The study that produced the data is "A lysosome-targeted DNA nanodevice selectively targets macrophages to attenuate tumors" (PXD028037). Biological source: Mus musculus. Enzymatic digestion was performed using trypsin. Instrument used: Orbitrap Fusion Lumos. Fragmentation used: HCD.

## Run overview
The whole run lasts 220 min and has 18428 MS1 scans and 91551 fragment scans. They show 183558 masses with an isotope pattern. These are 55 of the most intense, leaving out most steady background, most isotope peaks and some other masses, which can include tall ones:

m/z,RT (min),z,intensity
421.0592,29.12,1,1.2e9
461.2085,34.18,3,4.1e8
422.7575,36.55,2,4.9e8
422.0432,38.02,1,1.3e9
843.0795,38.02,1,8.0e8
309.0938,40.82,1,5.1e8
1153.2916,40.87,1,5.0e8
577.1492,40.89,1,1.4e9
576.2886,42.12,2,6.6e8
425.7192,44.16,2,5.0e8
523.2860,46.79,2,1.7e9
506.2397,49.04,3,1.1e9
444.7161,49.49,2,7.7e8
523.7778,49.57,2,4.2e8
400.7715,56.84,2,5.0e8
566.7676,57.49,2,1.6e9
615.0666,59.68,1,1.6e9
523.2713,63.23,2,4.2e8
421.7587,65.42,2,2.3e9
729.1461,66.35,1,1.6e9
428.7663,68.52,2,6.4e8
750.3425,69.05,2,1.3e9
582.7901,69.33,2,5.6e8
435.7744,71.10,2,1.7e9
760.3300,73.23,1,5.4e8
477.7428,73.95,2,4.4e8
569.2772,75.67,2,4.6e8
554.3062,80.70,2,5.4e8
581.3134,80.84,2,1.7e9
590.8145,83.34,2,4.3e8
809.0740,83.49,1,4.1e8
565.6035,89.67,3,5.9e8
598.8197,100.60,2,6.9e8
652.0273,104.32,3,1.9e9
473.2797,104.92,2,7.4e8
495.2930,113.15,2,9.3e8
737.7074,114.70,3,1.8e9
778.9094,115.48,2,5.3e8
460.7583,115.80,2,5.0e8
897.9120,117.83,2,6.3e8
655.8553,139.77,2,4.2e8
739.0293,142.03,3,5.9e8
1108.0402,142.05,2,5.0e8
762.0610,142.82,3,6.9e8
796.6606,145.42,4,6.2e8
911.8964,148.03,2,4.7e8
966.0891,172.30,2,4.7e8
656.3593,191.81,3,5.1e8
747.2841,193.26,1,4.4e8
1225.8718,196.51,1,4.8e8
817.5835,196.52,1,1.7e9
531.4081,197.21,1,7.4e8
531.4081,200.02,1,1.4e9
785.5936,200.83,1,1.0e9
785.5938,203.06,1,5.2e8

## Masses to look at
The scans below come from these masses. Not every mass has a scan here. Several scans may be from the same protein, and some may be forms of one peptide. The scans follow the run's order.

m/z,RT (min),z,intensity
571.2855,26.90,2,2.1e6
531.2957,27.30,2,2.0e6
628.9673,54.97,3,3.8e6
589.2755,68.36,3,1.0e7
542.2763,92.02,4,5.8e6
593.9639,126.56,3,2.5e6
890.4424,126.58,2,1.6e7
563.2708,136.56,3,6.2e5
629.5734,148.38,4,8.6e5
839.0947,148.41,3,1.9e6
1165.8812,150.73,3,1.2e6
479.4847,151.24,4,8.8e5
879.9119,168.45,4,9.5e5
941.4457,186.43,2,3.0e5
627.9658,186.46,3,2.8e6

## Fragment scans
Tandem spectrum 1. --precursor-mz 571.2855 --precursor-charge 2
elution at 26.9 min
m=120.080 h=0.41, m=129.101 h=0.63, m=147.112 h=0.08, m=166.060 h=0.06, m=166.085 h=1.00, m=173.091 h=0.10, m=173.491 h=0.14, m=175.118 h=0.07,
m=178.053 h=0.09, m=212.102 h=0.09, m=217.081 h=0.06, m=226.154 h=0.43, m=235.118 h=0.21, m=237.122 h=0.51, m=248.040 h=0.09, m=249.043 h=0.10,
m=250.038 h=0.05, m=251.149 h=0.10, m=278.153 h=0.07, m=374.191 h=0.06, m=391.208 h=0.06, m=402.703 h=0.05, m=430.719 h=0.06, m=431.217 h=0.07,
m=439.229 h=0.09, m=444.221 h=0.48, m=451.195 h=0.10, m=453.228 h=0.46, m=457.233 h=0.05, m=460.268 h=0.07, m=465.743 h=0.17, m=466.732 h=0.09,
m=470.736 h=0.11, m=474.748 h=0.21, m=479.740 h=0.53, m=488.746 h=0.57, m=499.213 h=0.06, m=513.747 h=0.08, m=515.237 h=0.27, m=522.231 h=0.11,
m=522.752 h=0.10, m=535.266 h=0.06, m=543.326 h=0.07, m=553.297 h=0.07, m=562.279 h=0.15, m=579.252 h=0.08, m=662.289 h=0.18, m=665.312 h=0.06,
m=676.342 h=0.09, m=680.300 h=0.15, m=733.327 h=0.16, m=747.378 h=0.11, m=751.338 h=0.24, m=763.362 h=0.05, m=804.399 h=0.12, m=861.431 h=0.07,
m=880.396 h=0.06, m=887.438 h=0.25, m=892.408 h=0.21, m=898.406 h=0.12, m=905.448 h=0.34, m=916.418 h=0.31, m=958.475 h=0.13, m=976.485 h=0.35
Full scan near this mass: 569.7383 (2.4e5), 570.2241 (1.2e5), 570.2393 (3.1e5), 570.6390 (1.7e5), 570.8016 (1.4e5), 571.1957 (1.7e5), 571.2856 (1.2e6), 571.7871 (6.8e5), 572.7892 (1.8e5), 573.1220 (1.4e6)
Fragment annotation:
166.085 → y1
237.122 → y2
916.418 → y9
226.154 → b2
460.268 → b4
676.342 → b6
747.378 → b7
374.191 → b7++
804.399 → b8
402.703 → b8++
905.448 → b9
453.228 → b9++
976.485 → b10
488.746 → b10++
898.406 → y9-H2O
887.438 → b9-H2O
444.221 → b9-H2O++
958.475 → b10-H2O
479.740 → b10-H2O++
562.279 → p-H2O++
173.091 → internal TA
217.081 → internal SE
235.118 → internal PH
451.195 → internal PHSE
522.231 → internal PHSEA
579.252 → internal PHSEAG
120.080 → imm. F
Ranked matches:
  PKPHSEAGTAF - 0.99
Source protein: Pyruvate kinase PKM (Pkm, P52480)

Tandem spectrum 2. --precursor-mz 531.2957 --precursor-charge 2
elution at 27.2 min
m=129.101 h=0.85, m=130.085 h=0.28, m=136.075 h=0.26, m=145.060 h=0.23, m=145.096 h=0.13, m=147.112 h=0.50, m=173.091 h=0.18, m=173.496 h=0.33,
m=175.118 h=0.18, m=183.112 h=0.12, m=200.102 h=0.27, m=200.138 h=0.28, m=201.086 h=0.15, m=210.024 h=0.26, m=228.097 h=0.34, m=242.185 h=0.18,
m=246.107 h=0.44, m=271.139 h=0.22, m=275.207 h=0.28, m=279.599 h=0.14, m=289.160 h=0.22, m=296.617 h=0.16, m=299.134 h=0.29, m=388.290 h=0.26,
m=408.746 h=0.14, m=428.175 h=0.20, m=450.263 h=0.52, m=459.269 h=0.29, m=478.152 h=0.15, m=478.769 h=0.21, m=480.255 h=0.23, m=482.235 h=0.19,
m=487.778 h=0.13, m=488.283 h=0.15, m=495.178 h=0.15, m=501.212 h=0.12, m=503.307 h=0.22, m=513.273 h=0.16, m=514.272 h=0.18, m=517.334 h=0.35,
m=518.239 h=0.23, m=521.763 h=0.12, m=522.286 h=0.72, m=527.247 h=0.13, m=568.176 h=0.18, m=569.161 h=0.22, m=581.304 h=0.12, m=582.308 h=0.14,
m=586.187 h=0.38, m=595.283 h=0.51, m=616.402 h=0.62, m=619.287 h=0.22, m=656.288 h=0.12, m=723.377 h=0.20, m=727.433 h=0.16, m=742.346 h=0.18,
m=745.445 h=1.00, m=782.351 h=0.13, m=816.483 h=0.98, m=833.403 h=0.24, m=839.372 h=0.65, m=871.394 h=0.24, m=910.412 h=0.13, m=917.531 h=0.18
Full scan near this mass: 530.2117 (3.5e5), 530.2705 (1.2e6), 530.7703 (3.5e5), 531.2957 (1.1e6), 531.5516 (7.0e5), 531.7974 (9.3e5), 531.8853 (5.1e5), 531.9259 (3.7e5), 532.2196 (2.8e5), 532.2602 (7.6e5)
Fragment annotation:
147.112 → y1
275.207 → y2
388.290 → y3
517.334 → y4
616.402 → y5
745.445 → y6
816.483 → y7
408.746 → y7++
917.531 → y8
459.269 → y8++
487.778 → y9++
145.060 → b2
246.107 → b3
129.101 → y1-H2O
130.085 → y1-NH3
727.433 → y6-H2O
450.263 → y8-H2O++
478.769 → y9-H2O++
228.097 → b3-H2O
299.134 → b4-H2O
428.175 → b5-H2O
527.247 → b6-H2O
656.288 → b7-H2O
522.286 → p-H2O++
145.096 → internal TA-CO
173.091 → internal TA
201.086 → internal AE
242.185 → internal LK
488.283 → y9++ 13C
Ranked matches:
  SGTAEVELKK - 0.99
Source protein: Pyruvate kinase PKM (Pkm, P52480)

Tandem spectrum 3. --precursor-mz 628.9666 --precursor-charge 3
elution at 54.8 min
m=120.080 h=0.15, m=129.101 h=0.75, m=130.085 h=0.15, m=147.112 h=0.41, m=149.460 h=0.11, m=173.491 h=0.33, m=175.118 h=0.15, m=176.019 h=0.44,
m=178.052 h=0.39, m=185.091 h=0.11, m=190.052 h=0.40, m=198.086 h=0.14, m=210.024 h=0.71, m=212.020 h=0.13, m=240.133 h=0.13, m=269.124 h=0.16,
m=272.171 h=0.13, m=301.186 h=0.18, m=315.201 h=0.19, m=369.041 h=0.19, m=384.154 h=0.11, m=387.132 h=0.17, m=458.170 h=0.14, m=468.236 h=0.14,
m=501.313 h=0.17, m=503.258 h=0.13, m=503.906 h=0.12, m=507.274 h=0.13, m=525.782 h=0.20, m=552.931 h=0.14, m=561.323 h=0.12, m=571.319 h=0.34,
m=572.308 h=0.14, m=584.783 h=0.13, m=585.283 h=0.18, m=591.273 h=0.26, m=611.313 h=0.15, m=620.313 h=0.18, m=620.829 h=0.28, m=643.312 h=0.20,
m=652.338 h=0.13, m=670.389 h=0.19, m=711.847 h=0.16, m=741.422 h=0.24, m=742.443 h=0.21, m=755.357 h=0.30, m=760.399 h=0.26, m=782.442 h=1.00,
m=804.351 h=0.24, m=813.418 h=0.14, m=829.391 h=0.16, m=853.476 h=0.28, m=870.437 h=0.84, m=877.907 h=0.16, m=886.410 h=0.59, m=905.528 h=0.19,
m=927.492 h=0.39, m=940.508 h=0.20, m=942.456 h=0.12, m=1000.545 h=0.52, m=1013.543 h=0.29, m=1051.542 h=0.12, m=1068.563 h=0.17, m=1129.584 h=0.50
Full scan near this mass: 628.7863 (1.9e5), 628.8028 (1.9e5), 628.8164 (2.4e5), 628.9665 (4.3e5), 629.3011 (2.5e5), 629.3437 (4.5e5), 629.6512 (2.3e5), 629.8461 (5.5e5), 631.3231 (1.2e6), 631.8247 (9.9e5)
Fragment annotation:
147.112 → y1
561.323 → y5
643.312 → y11++
711.847 → y12++
755.357 → y13++
503.906 → y13+++
552.931 → y14+++
886.410 → y15++
591.273 → y15+++
129.101 → y1-H2O
130.085 → y1-NH3
877.907 → y15-NH3++
804.351 → b14-H2O++
120.080 → imm. F
Ranked matches:
  LN[Deamidated]FSHGTHEYHAETIK - 0.75
Source protein: Pyruvate kinase PKM (Pkm, P52480), if the peptide is right

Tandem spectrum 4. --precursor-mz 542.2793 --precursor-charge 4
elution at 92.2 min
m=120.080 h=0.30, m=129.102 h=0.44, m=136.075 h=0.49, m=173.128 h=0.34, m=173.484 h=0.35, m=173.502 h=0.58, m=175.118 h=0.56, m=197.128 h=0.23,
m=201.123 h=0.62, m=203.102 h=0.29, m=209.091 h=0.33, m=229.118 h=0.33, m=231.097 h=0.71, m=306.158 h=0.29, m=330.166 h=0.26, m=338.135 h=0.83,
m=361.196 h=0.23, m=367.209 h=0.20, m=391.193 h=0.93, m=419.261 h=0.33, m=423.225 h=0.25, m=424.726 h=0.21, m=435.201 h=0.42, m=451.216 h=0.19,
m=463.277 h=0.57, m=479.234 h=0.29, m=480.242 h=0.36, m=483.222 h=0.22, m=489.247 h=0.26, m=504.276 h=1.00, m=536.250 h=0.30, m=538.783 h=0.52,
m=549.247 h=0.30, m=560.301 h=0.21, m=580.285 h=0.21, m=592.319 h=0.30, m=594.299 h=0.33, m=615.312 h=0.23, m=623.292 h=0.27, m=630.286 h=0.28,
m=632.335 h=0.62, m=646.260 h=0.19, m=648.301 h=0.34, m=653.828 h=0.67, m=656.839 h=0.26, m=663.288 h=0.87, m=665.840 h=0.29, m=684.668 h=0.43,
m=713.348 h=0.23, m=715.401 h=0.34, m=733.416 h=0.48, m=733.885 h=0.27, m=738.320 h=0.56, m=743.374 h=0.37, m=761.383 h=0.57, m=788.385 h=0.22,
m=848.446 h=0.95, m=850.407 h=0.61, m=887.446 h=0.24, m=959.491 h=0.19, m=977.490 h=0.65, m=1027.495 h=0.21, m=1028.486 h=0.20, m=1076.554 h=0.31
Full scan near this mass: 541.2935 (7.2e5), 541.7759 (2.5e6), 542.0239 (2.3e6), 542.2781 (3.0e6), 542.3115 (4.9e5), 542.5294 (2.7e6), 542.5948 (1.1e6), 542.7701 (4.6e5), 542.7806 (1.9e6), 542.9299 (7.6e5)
Fragment annotation:
419.261 → y4
733.416 → y8
367.209 → y8++
848.446 → y9
424.726 → y9++
977.490 → y10
489.247 → y10++
1076.554 → y11
538.783 → y11++
653.828 → y13++
594.299 → y17+++
648.301 → b6
761.383 → b7
129.102 → y1-H2O
715.401 → y8-H2O
959.491 → y10-H2O
480.242 → y10-H2O++
483.222 → b5-H2O
630.286 → b6-H2O
743.374 → b7-H2O
330.166 → internal VTE
120.080 → imm. F
Ranked matches:
  EKGADFLVTEVEN[Deamidated]GGSLGSKK - 0.90
Source protein: Pyruvate kinase PKM (Pkm, P52480)

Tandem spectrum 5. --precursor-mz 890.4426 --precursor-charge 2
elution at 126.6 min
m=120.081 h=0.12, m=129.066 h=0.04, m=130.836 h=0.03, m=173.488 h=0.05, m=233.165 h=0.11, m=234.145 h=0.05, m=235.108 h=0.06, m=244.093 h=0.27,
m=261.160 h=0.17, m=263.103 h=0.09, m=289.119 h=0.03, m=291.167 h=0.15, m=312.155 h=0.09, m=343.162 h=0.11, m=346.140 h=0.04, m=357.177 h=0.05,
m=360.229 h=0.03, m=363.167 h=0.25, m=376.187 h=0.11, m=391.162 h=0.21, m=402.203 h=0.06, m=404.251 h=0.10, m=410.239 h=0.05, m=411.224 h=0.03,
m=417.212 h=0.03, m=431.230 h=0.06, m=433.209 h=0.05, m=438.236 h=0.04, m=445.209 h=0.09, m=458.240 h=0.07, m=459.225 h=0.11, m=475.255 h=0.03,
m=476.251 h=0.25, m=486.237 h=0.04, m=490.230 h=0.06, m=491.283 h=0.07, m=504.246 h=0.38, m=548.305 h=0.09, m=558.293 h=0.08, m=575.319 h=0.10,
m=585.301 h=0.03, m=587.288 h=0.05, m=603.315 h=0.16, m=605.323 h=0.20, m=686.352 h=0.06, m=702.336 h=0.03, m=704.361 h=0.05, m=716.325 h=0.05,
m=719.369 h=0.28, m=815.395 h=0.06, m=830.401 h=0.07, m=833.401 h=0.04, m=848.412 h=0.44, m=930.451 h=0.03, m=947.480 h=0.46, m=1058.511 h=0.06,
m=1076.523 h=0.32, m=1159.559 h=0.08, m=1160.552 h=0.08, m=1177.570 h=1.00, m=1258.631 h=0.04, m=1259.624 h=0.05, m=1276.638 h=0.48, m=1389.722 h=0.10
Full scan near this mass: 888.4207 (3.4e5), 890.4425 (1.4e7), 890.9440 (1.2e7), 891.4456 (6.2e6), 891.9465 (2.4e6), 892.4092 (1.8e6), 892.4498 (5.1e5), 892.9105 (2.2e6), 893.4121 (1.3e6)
Fragment annotation:
234.145 → y2
291.167 → y3
404.251 → y4
491.283 → y5
548.305 → y6
605.323 → y7
719.369 → y8
848.412 → y9
947.480 → y10
1076.523 → y11
1177.570 → y12
1276.638 → y13
1389.722 → y14
129.066 → b2
244.093 → b3
391.162 → b4
504.246 → b5
603.315 → b6
704.361 → b7
833.401 → b8
702.336 → y8-NH3
830.401 → y9-H2O
930.451 → y10-NH3
1058.511 → y11-H2O
1159.559 → y12-H2O
1160.552 → y12-NH3
1258.631 → y13-H2O
1259.624 → y13-NH3
486.237 → b5-H2O
585.301 → b6-H2O
686.352 → b7-H2O
815.395 → b8-H2O
363.167 → a4
476.251 → a5
575.319 → a6
233.165 → internal FL-CO
235.108 → internal DF-CO
261.160 → internal FL
263.103 → internal DF
343.162 → internal VEN
360.229 → internal FLV
376.187 → internal DFL
475.255 → internal DFLV
120.081 → imm. F
Ranked matches:
  GADFLVTEVENGGSLGSK - 0.99
Source protein: Pyruvate kinase PKM (Pkm, P52480)

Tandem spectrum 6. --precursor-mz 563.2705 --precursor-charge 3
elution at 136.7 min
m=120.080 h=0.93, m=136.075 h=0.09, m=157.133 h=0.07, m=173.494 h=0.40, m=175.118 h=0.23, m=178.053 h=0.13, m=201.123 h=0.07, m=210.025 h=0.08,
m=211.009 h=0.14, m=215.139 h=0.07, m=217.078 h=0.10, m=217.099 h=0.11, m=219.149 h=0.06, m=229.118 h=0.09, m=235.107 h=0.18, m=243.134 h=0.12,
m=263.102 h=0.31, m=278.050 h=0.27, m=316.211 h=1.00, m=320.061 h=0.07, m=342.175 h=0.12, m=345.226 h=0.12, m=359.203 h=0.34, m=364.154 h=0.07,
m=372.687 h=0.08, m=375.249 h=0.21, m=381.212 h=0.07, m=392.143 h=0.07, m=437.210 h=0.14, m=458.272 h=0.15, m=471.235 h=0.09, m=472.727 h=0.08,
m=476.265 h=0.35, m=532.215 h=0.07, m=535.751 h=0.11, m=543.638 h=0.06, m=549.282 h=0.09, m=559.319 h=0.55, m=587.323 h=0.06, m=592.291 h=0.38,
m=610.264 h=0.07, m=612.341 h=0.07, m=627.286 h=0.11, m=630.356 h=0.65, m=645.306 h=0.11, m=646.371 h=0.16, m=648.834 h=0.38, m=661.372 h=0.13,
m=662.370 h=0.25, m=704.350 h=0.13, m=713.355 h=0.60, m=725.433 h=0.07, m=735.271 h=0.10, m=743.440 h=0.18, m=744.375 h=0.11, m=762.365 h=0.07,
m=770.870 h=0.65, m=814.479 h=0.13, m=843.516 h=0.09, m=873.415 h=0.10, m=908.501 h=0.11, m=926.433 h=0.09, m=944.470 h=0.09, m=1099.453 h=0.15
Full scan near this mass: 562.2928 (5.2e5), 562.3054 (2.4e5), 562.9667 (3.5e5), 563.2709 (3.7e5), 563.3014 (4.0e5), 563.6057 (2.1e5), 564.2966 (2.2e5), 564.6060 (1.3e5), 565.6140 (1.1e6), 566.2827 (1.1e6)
Fragment annotation:
175.118 → y1
345.226 → y3
476.265 → y4
646.371 → y6
471.235 → y9++
535.751 → y10++
592.291 → y11++
648.834 → y12++
713.355 → y13++
770.870 → y14++
263.102 → b2
392.143 → b3
1099.453 → b10
704.350 → y13-H2O++
762.365 → y14-NH3++
235.107 → a2
364.154 → a3
215.139 → internal EI-CO
243.134 → internal EI
120.080 → imm. F
Ranked matches:
  FDEILEASDGIMVAR, carrying a sodium ion in place of a proton (+21.982 Da) at an undetermined site - 0.90
Source protein: Pyruvate kinase PKM (Pkm, P52480)

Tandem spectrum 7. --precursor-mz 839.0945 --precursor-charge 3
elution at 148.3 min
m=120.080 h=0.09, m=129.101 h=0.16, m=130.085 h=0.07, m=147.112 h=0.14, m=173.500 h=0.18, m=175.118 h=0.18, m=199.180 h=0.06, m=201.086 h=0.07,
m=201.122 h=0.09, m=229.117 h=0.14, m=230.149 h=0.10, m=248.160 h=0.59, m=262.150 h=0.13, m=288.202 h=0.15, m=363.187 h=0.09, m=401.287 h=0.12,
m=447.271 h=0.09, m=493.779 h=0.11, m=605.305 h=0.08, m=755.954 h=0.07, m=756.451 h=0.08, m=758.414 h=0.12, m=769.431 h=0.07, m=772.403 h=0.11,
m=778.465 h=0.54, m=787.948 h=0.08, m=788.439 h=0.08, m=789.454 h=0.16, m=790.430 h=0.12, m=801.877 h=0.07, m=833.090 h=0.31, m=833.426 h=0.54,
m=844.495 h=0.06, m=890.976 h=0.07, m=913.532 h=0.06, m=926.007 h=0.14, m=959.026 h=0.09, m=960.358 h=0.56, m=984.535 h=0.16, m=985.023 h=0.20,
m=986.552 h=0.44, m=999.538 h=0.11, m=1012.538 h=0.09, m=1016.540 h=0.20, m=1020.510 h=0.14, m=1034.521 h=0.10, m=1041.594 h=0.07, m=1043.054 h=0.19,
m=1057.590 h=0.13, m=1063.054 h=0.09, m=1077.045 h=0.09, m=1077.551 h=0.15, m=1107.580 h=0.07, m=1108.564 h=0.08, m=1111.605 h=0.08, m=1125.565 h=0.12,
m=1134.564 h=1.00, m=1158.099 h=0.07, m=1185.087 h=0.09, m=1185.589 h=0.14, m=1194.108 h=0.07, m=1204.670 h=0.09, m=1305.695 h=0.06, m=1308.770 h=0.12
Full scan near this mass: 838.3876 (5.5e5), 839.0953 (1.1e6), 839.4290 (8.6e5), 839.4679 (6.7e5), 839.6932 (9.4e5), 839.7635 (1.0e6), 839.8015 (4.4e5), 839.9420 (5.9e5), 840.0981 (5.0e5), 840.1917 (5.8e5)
Fragment annotation:
147.112 → y1
248.160 → y2
363.187 → y3
913.532 → y9
778.465 → y14++
926.007 → y17++
999.538 → y18++
1043.054 → y19++
1107.580 → y20++
1158.099 → y21++
772.403 → y21+++
201.086 → b2
960.358 → b9
801.877 → b14++
1020.510 → b19++
1077.045 → b20++
1134.564 → b21++
1185.087 → b22++
129.101 → y1-H2O
130.085 → y1-NH3
230.149 → y2-H2O
1125.565 → b21-H2O++
833.090 → p-H2O+++
833.426 → p-NH3+++
201.122 → internal LD-CO
229.117 → internal LD
120.080 → imm. F
1077.551 → b20++ 13C
1185.589 → b22++ 13C
Ranked matches:
  EATESFASDPILYRPVAVALDTK plus a sodium ion in place of a proton (+21.982 Da), site not determined - 0.90
Source protein: Pyruvate kinase PKM (Pkm, P52480)

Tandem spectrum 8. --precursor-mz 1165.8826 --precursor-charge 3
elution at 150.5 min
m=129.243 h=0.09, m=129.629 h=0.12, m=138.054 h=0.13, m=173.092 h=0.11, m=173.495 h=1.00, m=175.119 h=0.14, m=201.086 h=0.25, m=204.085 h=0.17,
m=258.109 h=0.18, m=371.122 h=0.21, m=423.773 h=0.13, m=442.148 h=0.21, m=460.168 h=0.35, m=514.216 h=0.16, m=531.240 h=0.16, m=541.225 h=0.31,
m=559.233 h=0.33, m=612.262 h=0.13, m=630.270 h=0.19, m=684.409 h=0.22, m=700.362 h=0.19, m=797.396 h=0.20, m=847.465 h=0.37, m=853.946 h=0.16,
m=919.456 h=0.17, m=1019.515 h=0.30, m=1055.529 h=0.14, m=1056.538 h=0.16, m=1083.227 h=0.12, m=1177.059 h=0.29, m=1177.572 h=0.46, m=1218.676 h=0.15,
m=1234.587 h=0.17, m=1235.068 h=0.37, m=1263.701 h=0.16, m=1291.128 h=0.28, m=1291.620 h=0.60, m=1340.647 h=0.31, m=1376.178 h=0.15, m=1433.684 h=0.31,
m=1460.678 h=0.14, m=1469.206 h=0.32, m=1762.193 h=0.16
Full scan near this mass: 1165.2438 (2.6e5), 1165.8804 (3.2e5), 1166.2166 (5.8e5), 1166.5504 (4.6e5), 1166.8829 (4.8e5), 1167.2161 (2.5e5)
Fragment annotation:
175.119 → y1
684.409 → y6
847.465 → y7
1019.515 → y9
1055.529 → y19++
1177.059 → y22++
1234.587 → y23++
1291.128 → y24++
1340.647 → y25++
1376.178 → y26++
1433.684 → y27++
1469.206 → y28++
201.086 → b2
258.109 → b3
460.168 → b5
559.233 → b6
630.270 → b7
1460.678 → y28-NH3++
442.148 → b5-H2O
541.225 → b6-H2O
612.262 → b7-H2O
173.092 → a2
531.240 → a6
1291.620 → y24++ 13C
Ranked matches:
  AEGSDVAN[Deamidated]AVLDGADC[Carbamidomethyl]IMLSGETAKGDYPLEAVR - 0.40
Source protein: Pyruvate kinase PKM (Pkm, P52480), if the peptide is right

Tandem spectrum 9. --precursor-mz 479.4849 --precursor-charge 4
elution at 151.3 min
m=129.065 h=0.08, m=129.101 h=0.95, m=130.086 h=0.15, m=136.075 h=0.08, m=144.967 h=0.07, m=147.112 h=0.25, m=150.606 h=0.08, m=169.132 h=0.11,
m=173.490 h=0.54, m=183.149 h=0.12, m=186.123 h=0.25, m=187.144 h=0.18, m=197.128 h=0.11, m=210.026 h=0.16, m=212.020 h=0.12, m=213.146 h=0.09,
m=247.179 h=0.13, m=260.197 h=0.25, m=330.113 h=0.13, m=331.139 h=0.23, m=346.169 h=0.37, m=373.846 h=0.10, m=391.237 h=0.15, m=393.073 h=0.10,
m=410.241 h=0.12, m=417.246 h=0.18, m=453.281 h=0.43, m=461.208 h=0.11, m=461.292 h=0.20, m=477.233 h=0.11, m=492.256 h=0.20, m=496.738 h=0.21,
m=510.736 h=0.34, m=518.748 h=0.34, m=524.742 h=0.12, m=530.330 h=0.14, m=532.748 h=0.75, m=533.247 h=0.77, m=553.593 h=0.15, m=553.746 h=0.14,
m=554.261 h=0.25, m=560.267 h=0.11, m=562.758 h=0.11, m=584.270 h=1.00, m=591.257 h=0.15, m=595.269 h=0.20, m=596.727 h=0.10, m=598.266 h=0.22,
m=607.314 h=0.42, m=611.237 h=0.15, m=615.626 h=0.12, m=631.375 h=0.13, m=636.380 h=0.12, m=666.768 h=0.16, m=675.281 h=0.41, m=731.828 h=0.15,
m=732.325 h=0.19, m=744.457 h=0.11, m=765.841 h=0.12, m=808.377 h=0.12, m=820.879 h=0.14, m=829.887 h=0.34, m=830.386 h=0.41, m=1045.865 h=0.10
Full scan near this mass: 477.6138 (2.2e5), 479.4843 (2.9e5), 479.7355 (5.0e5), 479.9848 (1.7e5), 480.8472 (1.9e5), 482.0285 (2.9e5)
Fragment annotation: none
Ranked matches: no reliable match

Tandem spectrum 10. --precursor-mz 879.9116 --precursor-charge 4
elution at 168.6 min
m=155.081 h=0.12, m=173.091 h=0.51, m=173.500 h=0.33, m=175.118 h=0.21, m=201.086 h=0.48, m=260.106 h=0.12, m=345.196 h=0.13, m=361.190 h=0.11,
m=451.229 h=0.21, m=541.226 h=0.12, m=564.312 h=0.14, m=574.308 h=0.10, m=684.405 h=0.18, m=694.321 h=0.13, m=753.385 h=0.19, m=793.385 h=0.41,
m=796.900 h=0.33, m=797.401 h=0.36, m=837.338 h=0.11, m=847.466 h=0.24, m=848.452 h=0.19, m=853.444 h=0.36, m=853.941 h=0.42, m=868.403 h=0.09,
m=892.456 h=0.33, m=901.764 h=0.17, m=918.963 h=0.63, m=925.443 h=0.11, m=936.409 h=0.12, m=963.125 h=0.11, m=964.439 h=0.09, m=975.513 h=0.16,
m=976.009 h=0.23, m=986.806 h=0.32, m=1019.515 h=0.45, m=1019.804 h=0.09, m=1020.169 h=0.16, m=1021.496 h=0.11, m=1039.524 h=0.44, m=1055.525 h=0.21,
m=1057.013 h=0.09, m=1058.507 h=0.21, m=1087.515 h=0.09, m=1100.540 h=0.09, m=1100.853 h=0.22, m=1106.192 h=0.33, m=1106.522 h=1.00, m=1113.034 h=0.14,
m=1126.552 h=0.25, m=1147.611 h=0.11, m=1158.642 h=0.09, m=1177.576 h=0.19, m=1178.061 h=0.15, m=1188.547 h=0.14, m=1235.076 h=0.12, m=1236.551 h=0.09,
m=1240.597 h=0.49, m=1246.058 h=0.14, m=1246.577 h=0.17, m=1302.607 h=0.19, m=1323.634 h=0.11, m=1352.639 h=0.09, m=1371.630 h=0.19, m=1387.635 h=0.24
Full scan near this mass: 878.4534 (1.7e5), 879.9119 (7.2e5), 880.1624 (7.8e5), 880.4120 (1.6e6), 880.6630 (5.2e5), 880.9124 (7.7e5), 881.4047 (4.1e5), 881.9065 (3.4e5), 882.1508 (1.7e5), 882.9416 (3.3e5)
Fragment annotation:
175.118 → y1
684.405 → y6
847.466 → y7
1019.515 → y9
1147.611 → y10
574.308 → y10++
753.385 → y14++
796.900 → y15++
853.444 → y16++
918.963 → y17++
975.513 → y18++
1055.525 → y19++
1113.034 → y20++
868.403 → y24+++
963.125 → y27+++
986.806 → y28+++
1106.192 → y32+++
201.086 → b2
1236.551 → y23-H2O++
541.226 → b6-H2O
173.091 → a2
797.401 → y15++ 13C
853.941 → y16++ 13C
976.009 → y18++ 13C
1106.522 → y32+++ 13C
Ranked matches:
  AEGSDVANAVLDGADC[Carbamidomethyl]IMLSGETAKGDYPLEAVR + a sodium ion in place of a proton (+21.982 Da) (site open) - 0.40
Source protein: Pyruvate kinase PKM (Pkm, P52480), if the peptide is right

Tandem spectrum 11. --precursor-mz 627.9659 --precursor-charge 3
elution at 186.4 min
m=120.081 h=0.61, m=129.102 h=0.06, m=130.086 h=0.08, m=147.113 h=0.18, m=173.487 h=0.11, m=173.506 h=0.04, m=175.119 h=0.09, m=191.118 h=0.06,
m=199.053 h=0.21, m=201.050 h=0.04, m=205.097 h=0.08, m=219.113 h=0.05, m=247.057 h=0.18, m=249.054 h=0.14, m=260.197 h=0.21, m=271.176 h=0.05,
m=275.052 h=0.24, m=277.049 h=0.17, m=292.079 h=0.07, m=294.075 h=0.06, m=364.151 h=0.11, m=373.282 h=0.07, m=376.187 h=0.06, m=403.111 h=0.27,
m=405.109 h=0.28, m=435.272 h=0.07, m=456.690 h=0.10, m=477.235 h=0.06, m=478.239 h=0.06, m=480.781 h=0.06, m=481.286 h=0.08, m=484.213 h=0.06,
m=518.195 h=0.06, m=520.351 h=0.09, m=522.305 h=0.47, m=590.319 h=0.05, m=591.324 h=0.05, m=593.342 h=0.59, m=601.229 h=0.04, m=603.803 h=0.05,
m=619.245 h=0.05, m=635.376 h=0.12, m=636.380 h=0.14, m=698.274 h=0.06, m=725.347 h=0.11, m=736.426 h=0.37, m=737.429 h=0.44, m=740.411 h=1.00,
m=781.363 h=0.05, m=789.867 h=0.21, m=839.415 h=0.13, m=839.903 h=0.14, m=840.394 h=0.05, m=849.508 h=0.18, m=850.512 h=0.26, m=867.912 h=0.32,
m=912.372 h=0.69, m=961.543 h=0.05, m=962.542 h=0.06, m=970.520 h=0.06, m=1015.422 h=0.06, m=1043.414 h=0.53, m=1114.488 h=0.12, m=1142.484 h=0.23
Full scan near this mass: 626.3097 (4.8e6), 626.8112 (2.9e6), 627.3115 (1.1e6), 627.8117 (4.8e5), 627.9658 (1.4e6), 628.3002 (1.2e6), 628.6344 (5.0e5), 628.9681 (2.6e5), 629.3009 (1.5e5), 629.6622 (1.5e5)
Fragment annotation:
175.119 → y1
435.272 → y3
522.305 → y4
593.342 → y5
740.411 → y6
970.520 → y8
603.803 → y10++
725.347 → y12++
789.867 → y13++
867.912 → y15++
205.097 → b2
912.372 → b8
1043.414 → b9
1142.484 → b10
271.176 → y2-NH3
1015.422 → a9
1114.488 → a10
191.118 → internal FA-CO
219.113 → internal FA
120.081 → imm. F
Ranked matches:
  FGVEQDVDMVFASFIR with a sodium ion in place of a proton (+21.982 Da); the site is not settled - 0.90
Source protein: Pyruvate kinase PKM (Pkm, P52480)

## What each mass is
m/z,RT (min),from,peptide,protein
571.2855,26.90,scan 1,PKPHSEAGTAF,Pkm
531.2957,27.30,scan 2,SGTAEVELKK,Pkm
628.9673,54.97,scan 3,LN[Deamidated]FSHGTHEYHAETIK (uncertain),"Pkm, if the peptide is right"
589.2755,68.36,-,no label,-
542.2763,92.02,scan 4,EKGADFLVTEVEN[Deamidated]GGSLGSKK,Pkm
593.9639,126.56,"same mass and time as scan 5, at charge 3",GADFLVTEVENGGSLGSK,Pkm
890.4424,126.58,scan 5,GADFLVTEVENGGSLGSK,Pkm
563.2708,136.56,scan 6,"FDEILEASDGIMVAR plus a sodium ion in place of a proton (+21.982 Da), site not determined",Pkm
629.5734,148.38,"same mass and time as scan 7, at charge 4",EATESFASDPILYRPVAVALDTK with a sodium ion in place of a proton (+21.982 Da) (unlocalised),Pkm
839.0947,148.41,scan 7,EATESFASDPILYRPVAVALDTK with a sodium ion in place of a proton (+21.982 Da) (unlocalised),Pkm
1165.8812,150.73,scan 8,AEGSDVAN[Deamidated]AVLDGADC[Carbamidomethyl]IMLSGETAKGDYPLEAVR (only a guess),"Pkm, if the peptide is right"
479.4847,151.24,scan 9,no label,-
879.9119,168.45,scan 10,"AEGSDVANAVLDGADC[Carbamidomethyl]IMLSGETAKGDYPLEAVR plus a sodium ion in place of a proton (+21.982 Da), site not determined (only a guess)","Pkm, if the peptide is right"
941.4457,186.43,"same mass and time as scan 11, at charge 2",FGVEQDVDMVFASFIR + a sodium ion in place of a proton (+21.982 Da) (site open),Pkm
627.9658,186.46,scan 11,FGVEQDVDMVFASFIR with a sodium ion in place of a proton (+21.982 Da); the site is not settled,Pkm

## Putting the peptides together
- Scans 1, 2, 4, 5, 6, 7 and 11: 7 peptides of Pyruvate kinase PKM (Pkm, P52480). These scans cover residues 2-12, 93-115, 127-136, 187-207, 231-246 and 280-294 of its 531 residues. Scans 3, 8 and 10 may belong here too.